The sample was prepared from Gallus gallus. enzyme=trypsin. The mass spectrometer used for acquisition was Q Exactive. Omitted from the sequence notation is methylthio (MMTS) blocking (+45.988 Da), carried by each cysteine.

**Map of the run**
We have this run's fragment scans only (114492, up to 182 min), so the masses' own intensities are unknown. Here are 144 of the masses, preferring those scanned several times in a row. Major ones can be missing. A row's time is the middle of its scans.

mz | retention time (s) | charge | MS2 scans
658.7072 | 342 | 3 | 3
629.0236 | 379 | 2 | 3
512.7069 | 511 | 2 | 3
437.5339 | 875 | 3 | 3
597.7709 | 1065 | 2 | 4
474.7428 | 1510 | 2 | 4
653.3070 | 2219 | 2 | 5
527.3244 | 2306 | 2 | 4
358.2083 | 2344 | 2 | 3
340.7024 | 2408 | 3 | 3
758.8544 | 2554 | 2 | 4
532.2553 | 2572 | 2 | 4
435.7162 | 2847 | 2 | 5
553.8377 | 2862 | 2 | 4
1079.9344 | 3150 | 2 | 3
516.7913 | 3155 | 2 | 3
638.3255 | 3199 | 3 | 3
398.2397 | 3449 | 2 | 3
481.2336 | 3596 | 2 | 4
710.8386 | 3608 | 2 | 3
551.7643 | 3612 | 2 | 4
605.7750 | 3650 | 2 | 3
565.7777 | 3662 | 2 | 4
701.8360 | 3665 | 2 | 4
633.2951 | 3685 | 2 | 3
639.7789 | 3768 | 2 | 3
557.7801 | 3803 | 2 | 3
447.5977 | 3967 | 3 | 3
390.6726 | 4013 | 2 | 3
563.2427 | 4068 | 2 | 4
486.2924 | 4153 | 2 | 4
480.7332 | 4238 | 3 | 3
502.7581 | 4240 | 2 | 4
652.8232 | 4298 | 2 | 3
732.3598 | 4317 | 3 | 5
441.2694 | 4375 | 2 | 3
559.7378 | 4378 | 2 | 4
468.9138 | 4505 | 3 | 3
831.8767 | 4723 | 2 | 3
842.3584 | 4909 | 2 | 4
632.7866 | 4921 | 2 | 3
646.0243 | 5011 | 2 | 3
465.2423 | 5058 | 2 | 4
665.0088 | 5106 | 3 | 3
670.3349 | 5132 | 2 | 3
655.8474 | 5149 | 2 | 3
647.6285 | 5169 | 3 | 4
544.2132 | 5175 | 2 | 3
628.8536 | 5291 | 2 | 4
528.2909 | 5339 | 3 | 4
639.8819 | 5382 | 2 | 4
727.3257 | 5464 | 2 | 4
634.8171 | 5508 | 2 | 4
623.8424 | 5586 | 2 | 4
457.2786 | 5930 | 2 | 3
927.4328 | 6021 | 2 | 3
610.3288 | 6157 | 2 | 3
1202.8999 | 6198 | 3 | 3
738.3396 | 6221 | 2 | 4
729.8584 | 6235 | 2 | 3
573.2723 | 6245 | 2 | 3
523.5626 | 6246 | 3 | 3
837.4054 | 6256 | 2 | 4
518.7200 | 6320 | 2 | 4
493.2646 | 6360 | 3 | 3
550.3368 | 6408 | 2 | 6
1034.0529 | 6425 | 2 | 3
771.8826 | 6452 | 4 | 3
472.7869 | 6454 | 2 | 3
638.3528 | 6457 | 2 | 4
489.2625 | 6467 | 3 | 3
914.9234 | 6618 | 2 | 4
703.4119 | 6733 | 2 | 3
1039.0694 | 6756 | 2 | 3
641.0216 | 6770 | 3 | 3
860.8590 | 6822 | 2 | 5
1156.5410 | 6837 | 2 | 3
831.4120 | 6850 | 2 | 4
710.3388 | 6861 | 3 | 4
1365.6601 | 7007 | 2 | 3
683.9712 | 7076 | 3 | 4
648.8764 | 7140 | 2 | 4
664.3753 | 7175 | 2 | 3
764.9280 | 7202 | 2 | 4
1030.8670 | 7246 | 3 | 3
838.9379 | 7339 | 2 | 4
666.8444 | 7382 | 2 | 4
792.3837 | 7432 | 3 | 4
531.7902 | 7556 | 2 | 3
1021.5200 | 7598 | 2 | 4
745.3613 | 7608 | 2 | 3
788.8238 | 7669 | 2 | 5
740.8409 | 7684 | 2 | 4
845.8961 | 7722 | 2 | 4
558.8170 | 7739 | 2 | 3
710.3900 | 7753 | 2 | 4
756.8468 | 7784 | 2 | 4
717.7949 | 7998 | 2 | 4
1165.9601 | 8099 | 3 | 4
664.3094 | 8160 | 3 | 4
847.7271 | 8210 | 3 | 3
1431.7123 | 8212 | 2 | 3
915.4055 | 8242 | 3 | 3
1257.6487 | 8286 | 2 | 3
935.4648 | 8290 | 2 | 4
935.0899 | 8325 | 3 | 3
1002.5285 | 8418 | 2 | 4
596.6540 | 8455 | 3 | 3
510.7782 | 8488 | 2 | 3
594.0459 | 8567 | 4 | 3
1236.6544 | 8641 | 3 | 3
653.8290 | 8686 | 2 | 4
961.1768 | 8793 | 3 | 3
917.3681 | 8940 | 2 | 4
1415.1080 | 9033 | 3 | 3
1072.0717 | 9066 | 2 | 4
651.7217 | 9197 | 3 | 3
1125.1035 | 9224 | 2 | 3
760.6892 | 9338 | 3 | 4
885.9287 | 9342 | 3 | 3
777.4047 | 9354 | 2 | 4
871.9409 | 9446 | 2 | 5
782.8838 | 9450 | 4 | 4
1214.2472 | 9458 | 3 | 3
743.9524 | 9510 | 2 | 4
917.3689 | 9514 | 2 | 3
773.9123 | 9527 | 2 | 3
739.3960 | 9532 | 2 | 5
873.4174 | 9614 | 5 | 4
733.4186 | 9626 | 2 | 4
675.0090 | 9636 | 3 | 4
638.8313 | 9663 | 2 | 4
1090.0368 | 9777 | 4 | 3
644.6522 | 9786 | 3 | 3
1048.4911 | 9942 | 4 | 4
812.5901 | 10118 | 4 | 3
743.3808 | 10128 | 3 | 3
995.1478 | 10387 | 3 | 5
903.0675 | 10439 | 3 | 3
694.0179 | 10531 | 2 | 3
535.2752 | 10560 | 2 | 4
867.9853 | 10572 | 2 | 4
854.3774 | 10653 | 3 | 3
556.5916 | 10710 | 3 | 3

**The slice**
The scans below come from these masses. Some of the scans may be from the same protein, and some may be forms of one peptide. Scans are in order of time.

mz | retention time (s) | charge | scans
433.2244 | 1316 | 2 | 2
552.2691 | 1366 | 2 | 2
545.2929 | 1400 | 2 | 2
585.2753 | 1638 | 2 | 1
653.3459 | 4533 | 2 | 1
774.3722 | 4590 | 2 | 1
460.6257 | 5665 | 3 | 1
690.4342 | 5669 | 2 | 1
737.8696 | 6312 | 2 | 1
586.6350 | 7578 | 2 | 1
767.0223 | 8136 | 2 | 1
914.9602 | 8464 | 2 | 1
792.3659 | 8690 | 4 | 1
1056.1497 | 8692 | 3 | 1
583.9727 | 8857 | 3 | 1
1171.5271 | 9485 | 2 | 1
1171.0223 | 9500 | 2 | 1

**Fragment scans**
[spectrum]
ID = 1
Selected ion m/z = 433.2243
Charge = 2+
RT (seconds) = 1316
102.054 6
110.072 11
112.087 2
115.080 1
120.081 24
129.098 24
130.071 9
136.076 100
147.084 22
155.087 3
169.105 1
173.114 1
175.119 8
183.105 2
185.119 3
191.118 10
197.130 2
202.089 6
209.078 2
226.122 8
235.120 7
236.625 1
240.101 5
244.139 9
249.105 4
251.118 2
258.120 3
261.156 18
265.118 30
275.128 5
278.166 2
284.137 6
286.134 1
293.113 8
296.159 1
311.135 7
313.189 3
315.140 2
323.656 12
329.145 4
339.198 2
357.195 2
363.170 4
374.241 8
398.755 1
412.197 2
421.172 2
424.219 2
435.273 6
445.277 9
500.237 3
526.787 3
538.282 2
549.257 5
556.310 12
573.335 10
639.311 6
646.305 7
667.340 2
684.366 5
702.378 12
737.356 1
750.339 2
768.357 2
Peak labels: 261.156 = y2; 374.241 = y3; 445.277 = y4; 573.335 = y5; 702.378 = y6; 293.113 = b2; 421.172 = b3; 556.310 = y5-NH3; 684.366 = y6-H2O; 265.118 = a2; 424.219 = prec-H2O 2+; 311.135 = int. EQA-H2O; 313.189 = int. QAL; 329.145 = int. EQA; 102.054 = imm(E); 136.076 = imm(Y)
Peptide matches:
* YEQALNK (very high)
From: Dynactin subunit 1 (DCTN1, P35458)

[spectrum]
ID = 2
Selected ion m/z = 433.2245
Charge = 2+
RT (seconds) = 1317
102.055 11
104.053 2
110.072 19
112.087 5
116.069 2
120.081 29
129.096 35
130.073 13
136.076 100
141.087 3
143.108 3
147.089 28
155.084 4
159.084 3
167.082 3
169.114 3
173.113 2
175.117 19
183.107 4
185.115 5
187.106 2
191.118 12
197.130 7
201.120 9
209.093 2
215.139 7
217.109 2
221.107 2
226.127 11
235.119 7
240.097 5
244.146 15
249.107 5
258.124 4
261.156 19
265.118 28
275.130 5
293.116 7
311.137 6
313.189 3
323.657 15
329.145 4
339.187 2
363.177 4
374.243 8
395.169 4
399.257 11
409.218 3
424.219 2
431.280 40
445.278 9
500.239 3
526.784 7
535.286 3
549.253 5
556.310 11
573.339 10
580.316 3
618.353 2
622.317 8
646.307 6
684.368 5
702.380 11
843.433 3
The same precursor as scan 1 and at about the same time. Shared peaks include that scan's b2, y2, y3, y4, y5 and y6.
Peak labels: 261.156 = y2; 374.243 = y3; 445.278 = y4; 573.339 = y5; 702.380 = y6; 293.116 = b2; 556.310 = y5-NH3; 684.368 = y6-H2O; 265.118 = a2; 424.219 = prec-H2O 2+; 311.137 = int. EQA-H2O; 313.189 = int. QAL; 329.145 = int. EQA; 102.055 = imm(E); 136.076 = imm(Y)
Peptide matches:
* YEQALNK (very high)
From: Dynactin subunit 1 (DCTN1, P35458)

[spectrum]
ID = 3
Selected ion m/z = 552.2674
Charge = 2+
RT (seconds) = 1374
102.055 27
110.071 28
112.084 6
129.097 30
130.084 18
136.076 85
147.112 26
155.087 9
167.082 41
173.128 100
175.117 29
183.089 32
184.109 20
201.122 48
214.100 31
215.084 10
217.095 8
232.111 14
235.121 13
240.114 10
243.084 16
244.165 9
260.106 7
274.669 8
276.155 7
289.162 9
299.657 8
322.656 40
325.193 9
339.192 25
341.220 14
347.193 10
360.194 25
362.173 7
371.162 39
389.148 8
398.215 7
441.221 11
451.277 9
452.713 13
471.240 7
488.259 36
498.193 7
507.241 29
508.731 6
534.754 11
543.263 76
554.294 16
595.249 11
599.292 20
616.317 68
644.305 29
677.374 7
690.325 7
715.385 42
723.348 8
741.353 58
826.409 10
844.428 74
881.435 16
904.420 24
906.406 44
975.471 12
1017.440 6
Peak labels: 175.117 = y1; 289.162 = y2; 360.194 = y3; 488.259 = y4; 616.317 = y5; 715.385 = y6; 844.428 = y7; 975.471 = y8; 260.106 = b2; 389.148 = b3; 599.292 = y5-NH3; 826.409 = y7-H2O; 243.084 = b2-NH3; 232.111 = a2; 543.263 = prec-H2O 2+; 102.055 = imm(E)
Peptide matches:
* QMEVQQANR (very high)
From: Dynactin subunit 1 (DCTN1, P35458)

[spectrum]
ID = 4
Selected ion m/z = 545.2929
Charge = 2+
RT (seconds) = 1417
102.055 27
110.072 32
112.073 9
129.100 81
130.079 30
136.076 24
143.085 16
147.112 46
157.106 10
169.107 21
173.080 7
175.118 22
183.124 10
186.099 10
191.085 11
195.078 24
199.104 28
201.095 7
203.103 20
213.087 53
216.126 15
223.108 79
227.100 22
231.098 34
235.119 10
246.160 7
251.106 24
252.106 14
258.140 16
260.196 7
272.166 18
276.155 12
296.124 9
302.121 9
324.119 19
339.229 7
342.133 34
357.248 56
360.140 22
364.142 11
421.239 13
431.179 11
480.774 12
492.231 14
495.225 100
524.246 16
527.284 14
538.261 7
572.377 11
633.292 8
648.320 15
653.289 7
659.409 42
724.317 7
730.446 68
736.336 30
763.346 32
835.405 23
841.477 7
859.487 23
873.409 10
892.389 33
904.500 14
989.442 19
Peak labels: 147.112 = y1; 260.196 = y2; 357.248 = y3; 572.377 = y5; 659.409 = y6; 730.446 = y7; 859.487 = y8; 480.774 = y9 2+; 231.098 = b2; 360.140 = b3; 431.179 = b4; 841.477 = y8-H2O; 421.239 = y8-H2O 2+; 213.087 = b2-H2O; 342.133 = b3-H2O; 102.055 = a1; 203.103 = a2
Peptide matches:
* [Acetyl]-STEASSKPLK (very high)
From: Dynactin subunit 1 (DCTN1, P35458)

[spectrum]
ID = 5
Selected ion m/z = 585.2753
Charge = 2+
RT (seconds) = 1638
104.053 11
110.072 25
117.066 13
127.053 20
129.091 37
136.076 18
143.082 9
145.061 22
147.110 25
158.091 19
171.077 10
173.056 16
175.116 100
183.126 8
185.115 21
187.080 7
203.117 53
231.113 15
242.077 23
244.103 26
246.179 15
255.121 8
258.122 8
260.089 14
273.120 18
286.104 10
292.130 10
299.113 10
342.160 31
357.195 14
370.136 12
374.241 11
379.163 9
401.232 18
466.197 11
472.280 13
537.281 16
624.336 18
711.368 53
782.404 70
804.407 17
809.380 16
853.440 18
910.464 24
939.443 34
Peak labels: 246.179 = y2; 374.241 = y3; 624.336 = y5; 711.368 = y6; 782.404 = y7; 853.440 = y8; 910.464 = y9; 145.061 = b2; 260.089 = b3; 242.077 = b3-H2O; 370.136 = b5-H2O; 117.066 = a2; 379.163 = int. SYQ; 466.197 = int. SSYQ; 136.076 = imm(Y)
Peptide matches:
* GSDGAASSYQVK (very high)
From: Dynactin subunit 1 (DCTN1, P35458)

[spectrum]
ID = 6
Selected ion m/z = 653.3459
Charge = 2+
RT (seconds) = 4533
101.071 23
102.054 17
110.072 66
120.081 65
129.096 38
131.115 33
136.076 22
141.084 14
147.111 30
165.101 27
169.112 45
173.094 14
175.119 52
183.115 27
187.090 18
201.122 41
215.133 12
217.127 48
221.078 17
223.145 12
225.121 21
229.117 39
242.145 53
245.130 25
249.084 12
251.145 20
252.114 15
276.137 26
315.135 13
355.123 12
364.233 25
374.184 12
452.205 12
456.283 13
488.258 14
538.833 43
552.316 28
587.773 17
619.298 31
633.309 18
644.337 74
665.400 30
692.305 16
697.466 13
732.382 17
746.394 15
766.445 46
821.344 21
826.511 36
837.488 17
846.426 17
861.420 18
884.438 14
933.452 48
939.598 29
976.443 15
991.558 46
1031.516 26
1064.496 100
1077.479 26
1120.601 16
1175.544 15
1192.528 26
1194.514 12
Peak labels: 175.119 = y1; 552.316 = y4; 665.400 = y5; 766.445 = y6; 837.488 = y7; 991.558 = y9; 1120.601 = y10; 355.123 = b4-NH3; 101.071 = a1; 644.337 = prec-H2O 2+; 102.054 = imm(E); 136.076 = imm(Y)
Peptide matches:
* QGEGPATLTLYR (very high)
From: Dynactin subunit 1 (DCTN1, P35458)

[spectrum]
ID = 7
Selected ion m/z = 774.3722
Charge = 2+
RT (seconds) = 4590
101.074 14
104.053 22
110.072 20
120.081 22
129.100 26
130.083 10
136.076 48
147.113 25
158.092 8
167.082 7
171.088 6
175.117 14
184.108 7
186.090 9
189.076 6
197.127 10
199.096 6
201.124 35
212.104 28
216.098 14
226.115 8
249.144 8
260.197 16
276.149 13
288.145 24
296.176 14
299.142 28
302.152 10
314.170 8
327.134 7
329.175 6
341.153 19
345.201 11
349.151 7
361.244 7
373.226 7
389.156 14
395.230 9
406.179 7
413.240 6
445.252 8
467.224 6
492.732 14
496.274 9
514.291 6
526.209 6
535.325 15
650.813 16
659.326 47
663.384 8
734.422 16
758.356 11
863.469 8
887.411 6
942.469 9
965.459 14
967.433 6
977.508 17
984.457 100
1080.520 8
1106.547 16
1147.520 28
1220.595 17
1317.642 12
Peak labels: 175.117 = y1; 758.356 = y6; 887.411 = y7; 984.457 = y8; 492.732 = y8 2+; 1147.520 = y9; 158.092 = y1-NH3; 967.433 = y8-NH3; 129.100 = a2; 302.152 = int. GML; 104.053 = imm(M); 110.072 = imm(H); 136.076 = imm(Y)
Peptide matches:
* VGMLYPEMSVHER (high)
From: Dynactin subunit 1 (DCTN1, P35458)
Probable second peptide in the scan: DIPNENEAQFQIK (2+, m/z 773.38): 147.113 = y1; 260.197 = y2; 535.325 = y4; 663.384 = y5; 734.422 = y6; 977.508 = y8; 1106.547 = y9; 1220.595 = y10; 1317.642 = y11

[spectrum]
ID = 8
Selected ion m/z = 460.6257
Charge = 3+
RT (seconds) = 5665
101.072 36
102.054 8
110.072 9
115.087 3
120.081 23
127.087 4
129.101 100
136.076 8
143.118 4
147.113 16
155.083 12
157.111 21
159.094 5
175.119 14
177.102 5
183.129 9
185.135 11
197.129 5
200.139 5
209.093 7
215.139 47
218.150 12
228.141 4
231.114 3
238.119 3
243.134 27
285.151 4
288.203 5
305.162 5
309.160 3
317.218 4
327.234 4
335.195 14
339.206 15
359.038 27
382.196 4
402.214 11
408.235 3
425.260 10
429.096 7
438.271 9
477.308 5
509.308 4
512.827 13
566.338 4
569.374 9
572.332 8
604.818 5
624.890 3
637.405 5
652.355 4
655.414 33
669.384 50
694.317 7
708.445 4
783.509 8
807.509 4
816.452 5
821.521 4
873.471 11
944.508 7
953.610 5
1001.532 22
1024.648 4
Peak labels: 147.113 = y1; 218.150 = y2; 317.218 = y3; 655.414 = y6; 783.509 = y7; 953.610 = y9; 477.308 = y9 2+; 1024.648 = y10; 512.827 = y10 2+; 569.374 = y11 2+; 243.134 = b2; 129.101 = y1-H2O; 200.139 = y2-H2O; 624.890 = y12-H2O 2+; 215.139 = a2; 438.271 = int. PLQV; 509.308 = int. PLQVA; 101.072 = imm(Q); 102.054 = imm(E)
Peptide matches:
* LELAGLKPLQVAK (very high)
From: Dynactin subunit 1 (DCTN1, P35458)

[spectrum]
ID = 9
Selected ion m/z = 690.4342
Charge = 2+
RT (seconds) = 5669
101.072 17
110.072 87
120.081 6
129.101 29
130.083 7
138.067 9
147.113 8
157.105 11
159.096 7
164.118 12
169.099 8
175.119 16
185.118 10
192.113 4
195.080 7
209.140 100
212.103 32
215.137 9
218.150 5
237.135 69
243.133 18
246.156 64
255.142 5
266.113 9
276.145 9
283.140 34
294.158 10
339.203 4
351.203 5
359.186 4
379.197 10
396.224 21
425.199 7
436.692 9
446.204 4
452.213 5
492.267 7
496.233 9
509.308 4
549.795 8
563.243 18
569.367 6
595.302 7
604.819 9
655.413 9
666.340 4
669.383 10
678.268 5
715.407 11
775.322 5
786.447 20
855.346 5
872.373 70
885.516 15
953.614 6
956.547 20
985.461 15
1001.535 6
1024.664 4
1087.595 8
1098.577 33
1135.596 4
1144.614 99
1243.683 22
The same neutral mass as scan 8, at another charge and at about the same time. Shared peaks include scan 8's b2, y1, y2, y6, y9 and y11 2+.
Peak labels: 147.113 = y1; 218.150 = y2; 655.413 = y6; 953.614 = y9; 569.367 = y11 2+; 243.133 = b2; 129.101 = y1-H2O; 215.137 = a2; 101.072 = imm(Q)
Peptide matches:
* LELAGLKPLQVAK (high)
From: Dynactin subunit 1 (DCTN1, P35458)
Probable second peptide in the scan: NPALLPPDAAPCR (2+, m/z 690.84): 175.119 = y1; 212.103 = b2; 283.140 = b3; 396.224 = b4; 509.308 = b5; 563.243 = y5; 678.268 = y6; 775.322 = y7; 872.373 = y8; 985.461 = y9

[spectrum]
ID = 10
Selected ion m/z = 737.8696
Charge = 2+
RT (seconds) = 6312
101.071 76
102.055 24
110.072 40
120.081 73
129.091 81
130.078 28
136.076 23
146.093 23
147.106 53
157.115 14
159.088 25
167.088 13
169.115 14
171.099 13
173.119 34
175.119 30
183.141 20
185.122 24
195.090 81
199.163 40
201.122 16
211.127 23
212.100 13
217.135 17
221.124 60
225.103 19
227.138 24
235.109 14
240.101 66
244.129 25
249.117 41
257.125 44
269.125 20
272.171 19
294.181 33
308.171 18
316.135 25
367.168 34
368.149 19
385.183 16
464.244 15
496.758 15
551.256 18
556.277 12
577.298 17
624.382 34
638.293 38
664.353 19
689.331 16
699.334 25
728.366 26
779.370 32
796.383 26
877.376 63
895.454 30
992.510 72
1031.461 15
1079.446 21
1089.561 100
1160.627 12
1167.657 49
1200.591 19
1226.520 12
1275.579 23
Peak labels: 294.181 = y2; 556.277 = y4; 895.454 = y7; 992.510 = y8; 496.758 = y8 2+; 1089.561 = y9; 257.125 = b2; 385.183 = b3; 1200.591 = y10-NH3; 240.101 = b2-NH3; 367.168 = b3-H2O; 101.071 = a1; 728.366 = prec-H2O 2+; 699.334 = int. PPEIFD; 102.055 = imm(E); 120.081 = imm(F)
Peptide matches:
* QQQPPPEIFDFK via the M+1 peak (very high)
From: Dynactin subunit 1 (DCTN1, P35458)

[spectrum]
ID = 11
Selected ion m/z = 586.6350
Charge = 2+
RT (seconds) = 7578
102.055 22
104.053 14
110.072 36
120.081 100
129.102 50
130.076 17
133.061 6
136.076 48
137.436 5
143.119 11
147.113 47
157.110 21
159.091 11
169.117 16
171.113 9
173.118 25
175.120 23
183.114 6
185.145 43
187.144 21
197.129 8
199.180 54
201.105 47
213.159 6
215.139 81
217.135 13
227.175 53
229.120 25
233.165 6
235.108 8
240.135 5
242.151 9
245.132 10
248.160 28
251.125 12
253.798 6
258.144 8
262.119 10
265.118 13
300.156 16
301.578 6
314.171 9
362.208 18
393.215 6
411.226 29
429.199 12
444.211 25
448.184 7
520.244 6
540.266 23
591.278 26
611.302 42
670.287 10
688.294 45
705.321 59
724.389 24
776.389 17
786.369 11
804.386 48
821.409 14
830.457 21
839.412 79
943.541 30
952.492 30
Peak labels: -
Peptide matches: not identified
Part of the spectrum fits: KEDAFNVLDLAEYTK (3+, m/z 585.96): 147.113 = y1; 248.160 = y2; 258.144 = b2; 411.226 = y3; 444.211 = b4; 540.266 = y4; 591.278 = b5; 611.302 = y5; 705.321 = b6; 724.389 = y6; 804.386 = b7; 839.412 = y7; 952.492 = y8

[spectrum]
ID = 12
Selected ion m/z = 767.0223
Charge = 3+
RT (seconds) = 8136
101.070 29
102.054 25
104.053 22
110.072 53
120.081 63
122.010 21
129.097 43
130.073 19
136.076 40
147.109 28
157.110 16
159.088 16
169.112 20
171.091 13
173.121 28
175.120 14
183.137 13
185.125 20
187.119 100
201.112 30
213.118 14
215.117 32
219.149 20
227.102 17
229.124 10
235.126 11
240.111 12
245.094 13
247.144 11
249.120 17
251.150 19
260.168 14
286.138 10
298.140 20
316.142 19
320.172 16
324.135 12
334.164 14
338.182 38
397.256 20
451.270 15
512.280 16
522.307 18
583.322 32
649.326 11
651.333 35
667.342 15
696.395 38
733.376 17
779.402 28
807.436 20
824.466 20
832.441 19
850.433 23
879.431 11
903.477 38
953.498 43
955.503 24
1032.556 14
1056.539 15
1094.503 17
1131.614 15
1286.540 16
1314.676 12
Peak labels: 397.256 = y3; 512.280 = y4; 583.322 = y5; 696.395 = y6; 824.466 = y7; 955.503 = y8; 1056.539 = y9; 338.182 = b3; 451.270 = b4; 522.307 = b5; 651.333 = b6; 779.402 = b7; 850.433 = b8; 1094.503 = b10; 807.436 = y7-NH3; 320.172 = b3-H2O; 832.441 = b8-H2O; 101.070 = imm(Q); 102.054 = imm(E); 104.053 = imm(M); 110.072 = imm(H)
Peptide matches:
* SIHLAEQAEDCTMQLADHIK (very high)
From: Dynactin subunit 1 (DCTN1, P35458)

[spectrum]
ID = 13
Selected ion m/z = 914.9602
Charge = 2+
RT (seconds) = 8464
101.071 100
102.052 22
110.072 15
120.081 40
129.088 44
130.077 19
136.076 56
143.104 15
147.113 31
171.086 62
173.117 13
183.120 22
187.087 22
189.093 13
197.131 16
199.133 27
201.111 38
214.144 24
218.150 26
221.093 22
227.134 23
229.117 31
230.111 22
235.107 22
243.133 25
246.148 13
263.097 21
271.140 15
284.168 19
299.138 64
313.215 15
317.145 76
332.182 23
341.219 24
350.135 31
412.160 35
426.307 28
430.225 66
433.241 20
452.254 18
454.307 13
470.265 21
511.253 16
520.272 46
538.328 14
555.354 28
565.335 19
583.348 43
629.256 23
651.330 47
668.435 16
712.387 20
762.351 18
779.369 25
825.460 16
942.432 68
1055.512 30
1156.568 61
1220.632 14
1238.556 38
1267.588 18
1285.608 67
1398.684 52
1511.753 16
Peak labels: 147.113 = y1; 218.150 = y2; 433.241 = y4; 520.272 = y5; 779.369 = y7; 942.432 = y8; 1055.512 = y9; 1156.568 = y10; 1285.608 = y11; 1398.684 = y12; 1511.753 = y13; 317.145 = b3; 430.225 = b4; 762.351 = y7-NH3; 1267.588 = y11-H2O; 299.138 = b3-H2O; 101.071 = imm(Q); 136.076 = imm(Y)
Peptide matches:
* STQLLETLYQMSTNAK via the M+1 peak (very high)
From: Dynactin subunit 1 (DCTN1, P35458)

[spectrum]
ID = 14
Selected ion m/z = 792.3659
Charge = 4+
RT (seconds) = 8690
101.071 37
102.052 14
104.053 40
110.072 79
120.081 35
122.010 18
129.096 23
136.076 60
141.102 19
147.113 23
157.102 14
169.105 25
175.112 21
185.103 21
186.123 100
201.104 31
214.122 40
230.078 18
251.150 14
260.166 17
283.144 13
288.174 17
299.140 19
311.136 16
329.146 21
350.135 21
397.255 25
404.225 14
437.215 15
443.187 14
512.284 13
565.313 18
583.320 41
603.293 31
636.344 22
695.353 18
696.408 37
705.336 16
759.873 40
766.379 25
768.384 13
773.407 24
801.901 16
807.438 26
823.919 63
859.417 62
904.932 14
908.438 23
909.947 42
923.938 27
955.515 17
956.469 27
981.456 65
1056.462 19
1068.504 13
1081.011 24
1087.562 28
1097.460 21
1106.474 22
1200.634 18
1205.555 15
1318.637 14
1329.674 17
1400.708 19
Compared with scan 12, the neutral mass is about 867.39 Da heavier. The peaks in common include scan 12's y3, y4, y5, y6 and y8. Moved by the same mass: scan 12's b3 to 1205.555 (b9 here), b4 to 1318.637 (b10 here).
Peak labels: 147.113 = y1; 397.255 = y3; 512.284 = y4; 583.320 = y5; 696.408 = y6; 955.515 = y8; 705.336 = b5; 1068.504 = b8; 1205.555 = b9; 603.293 = b9 2+; 1318.637 = b10; 695.353 = b11 2+; 759.873 = b12 2+; 859.417 = b14 2+; 923.938 = b15 2+; 981.456 = b16 2+; 1106.474 = b18 2+; 565.313 = y5-H2O; 807.438 = y7-NH3; 404.225 = y7-NH3 2+; 1097.460 = b18-H2O 2+; 299.140 = a2; 251.150 = int. HL; 437.215 = int. LADH; 101.071 = imm(Q); 104.053 = imm(M); 110.072 = imm(H); 136.076 = imm(Y)
Peptide matches:
* YYQHLYSIHLAEQAEDCTMQLADHIK (very high)
From: Dynactin subunit 1 (DCTN1, P35458)
Probable second peptide in the scan: NVDNLSQAMAELSNLHAYNLR (3+, m/z 791.72): 329.146 = b3; 443.187 = b4; 636.344 = y5; 773.407 = y6; 1087.562 = y9

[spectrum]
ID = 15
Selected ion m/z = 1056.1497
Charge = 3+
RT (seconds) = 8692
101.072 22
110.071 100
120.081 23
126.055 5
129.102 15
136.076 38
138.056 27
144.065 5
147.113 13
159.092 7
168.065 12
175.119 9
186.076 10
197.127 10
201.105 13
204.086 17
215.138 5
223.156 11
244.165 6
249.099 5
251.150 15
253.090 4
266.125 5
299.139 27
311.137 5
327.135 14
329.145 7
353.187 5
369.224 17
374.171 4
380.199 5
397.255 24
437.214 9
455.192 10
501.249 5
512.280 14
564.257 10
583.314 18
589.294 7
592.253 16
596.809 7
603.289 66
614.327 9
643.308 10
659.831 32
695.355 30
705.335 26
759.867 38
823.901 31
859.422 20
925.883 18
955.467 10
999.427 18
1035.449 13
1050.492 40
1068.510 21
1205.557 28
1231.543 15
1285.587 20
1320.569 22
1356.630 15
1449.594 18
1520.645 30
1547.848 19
Same neutral mass as scan 14, in a different charge state and at about the same time. Shared peaks include that scan's b9 2+, b11 2+, b12 2+, b14 2+, y1, y3, y4 and y5.
Peak labels: 147.113 = y1; 397.255 = y3; 512.280 = y4; 583.314 = y5; 1320.569 = y11; 1520.645 = y13; 1231.543 = y21 2+; 1356.630 = y23 2+; 327.135 = b2; 455.192 = b3; 592.253 = b4; 705.335 = b5; 1068.510 = b8; 1205.557 = b9; 603.289 = b9 2+; 659.831 = b10 2+; 695.355 = b11 2+; 759.867 = b12 2+; 823.901 = b13 2+; 859.422 = b14 2+; 129.102 = y1-H2O; 299.139 = a2; 564.257 = a4; 223.156 = int. HL-CO; 251.150 = int. HL; 266.125 = int. QH; 329.145 = int. AEQ; 437.214 = int. LADH; 101.072 = imm(Q); 110.071 = imm(H); 136.076 = imm(Y)
Peptide matches:
* YYQHLYSIHLAEQAEDCTMQLADHIK (very high)
From: Dynactin subunit 1 (DCTN1, P35458)

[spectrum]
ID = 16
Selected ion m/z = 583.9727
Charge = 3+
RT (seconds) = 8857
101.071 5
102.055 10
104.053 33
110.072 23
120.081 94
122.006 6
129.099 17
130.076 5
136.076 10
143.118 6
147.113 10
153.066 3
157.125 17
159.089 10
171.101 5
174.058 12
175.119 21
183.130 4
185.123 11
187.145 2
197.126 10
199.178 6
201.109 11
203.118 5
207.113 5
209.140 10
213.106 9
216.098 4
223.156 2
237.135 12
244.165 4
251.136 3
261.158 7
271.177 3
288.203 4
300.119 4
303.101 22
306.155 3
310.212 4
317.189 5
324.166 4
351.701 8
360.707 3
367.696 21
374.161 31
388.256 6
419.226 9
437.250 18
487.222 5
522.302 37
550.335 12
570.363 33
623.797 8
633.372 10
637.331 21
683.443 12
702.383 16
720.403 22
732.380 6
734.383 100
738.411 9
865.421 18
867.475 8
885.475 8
Peak labels: 175.119 = y1; 288.203 = y2; 522.302 = y4; 637.331 = y5; 734.383 = y6; 367.696 = y6 2+; 865.421 = y7; 237.135 = b2; 324.166 = b3; 437.250 = b4; 550.335 = b5; 738.411 = b7; 885.475 = b8; 271.177 = y2-NH3; 306.155 = b3-H2O; 633.372 = b6-H2O; 317.189 = b6-H2O 2+; 720.403 = b7-H2O; 360.707 = b7-H2O 2+; 867.475 = b8-H2O; 209.140 = a2; 261.158 = int. FL; 300.119 = int. PDS; 104.053 = imm(M); 110.072 = imm(H); 120.081 = imm(F)
Peptide matches:
* HVSLLTSFMPDSFLR (very high)
From: Dynactin subunit 1 (DCTN1, P35458)

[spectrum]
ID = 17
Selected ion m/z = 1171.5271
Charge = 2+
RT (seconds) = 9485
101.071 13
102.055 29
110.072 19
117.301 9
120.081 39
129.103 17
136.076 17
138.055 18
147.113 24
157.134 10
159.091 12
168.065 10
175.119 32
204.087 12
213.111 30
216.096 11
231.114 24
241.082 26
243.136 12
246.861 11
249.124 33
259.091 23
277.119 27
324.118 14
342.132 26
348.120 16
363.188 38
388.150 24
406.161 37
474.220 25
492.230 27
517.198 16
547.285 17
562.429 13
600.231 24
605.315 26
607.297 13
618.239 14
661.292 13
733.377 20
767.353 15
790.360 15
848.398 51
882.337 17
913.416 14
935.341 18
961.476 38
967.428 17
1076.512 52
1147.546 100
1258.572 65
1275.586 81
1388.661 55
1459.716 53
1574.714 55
Peak labels: 147.113 = y1; 363.188 = y3; 492.230 = y4; 605.315 = y5; 733.377 = y6; 848.398 = y7; 961.476 = y8; 1076.512 = y9; 1147.546 = y10; 1459.716 = y13; 277.119 = b2; 406.161 = b3; 129.103 = y1-H2O; 474.220 = y4-H2O; 1258.572 = y11-NH3; 388.150 = b3-H2O; 517.198 = b4-H2O; 618.239 = b5-H2O; 935.341 = b8-H2O; 102.055 = a1; 249.124 = a2; 241.082 = int. EE-H2O; 243.136 = int. LE; 259.091 = int. EE; 348.120 = int. TMD; 101.071 = imm(Q); 120.081 = imm(F)
Peptide matches:
* EFEETMDALQADIDQLESEK via the M+1 peak (very high)
From: Dynactin subunit 1 (DCTN1, P35458)

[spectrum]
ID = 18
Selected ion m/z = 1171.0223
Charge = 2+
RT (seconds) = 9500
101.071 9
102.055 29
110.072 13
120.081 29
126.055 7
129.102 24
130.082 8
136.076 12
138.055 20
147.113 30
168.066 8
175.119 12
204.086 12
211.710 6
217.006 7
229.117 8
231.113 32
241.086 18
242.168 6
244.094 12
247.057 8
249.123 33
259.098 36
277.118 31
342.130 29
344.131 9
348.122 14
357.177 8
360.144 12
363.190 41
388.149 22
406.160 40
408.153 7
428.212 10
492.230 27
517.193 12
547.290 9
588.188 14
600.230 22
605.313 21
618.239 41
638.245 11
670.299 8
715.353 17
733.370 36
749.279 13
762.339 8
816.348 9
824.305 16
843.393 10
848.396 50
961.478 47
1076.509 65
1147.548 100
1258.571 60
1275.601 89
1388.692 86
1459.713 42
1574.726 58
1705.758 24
Peak labels: 147.113 = y1; 363.190 = y3; 492.230 = y4; 605.313 = y5; 733.370 = y6; 848.396 = y7; 961.478 = y8; 1076.509 = y9; 1147.548 = y10; 1275.601 = y11; 1388.692 = y12; 1459.713 = y13; 277.118 = b2; 406.160 = b3; 129.102 = y1-H2O; 715.353 = y6-H2O; 1258.571 = y11-NH3; 388.149 = b3-H2O; 517.193 = b4-H2O; 618.239 = b5-H2O; 749.279 = b6-H2O; 102.055 = a1; 249.123 = a2; 229.117 = int. DI; 244.094 = int. DQ; 348.122 = int. TMD; 357.177 = int. IDQ; 428.212 = int. DALQ; 101.071 = imm(Q); 120.081 = imm(F)
Peptide matches:
* EFEETMDALQADIDQLESEK (very high)
From: Dynactin subunit 1 (DCTN1, P35458)

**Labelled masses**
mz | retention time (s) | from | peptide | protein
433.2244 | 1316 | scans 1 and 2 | YEQALNK | DCTN1
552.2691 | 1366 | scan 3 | QMEVQQANR | DCTN1
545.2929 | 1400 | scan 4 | [Acetyl]-STEASSKPLK | DCTN1
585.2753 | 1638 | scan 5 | GSDGAASSYQVK | DCTN1
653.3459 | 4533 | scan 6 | QGEGPATLTLYR | DCTN1
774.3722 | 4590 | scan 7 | VGMLYPEMSVHER | DCTN1
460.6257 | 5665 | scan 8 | LELAGLKPLQVAK | DCTN1
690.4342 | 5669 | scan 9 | LELAGLKPLQVAK | DCTN1
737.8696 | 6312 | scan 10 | QQQPPPEIFDFK via the M+1 peak | DCTN1
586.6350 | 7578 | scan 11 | not assigned | -
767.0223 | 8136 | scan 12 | SIHLAEQAEDCTMQLADHIK | DCTN1
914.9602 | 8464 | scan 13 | STQLLETLYQMSTNAK via the M+1 peak | DCTN1
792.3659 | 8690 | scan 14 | YYQHLYSIHLAEQAEDCTMQLADHIK | DCTN1
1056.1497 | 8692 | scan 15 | YYQHLYSIHLAEQAEDCTMQLADHIK | DCTN1
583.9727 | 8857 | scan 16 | HVSLLTSFMPDSFLR | DCTN1
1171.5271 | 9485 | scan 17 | EFEETMDALQADIDQLESEK via the M+1 peak | DCTN1
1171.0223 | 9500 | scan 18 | EFEETMDALQADIDQLESEK | DCTN1

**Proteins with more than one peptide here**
- Scans 1, 2, 3, 4, 5, 6, 7, 8, 9, 10, 12, 13, 14, 15, 16, 17 and 18: 13 peptides of Dynactin subunit 1 (DCTN1, P35458). These scans cover residues 20-29, 343-354, 538-549, 568-591, 663-669, 678-690, 719-744, 1004-1023, 1114-1126, 1134-1145 and 1147-1162 of its 1224 residues.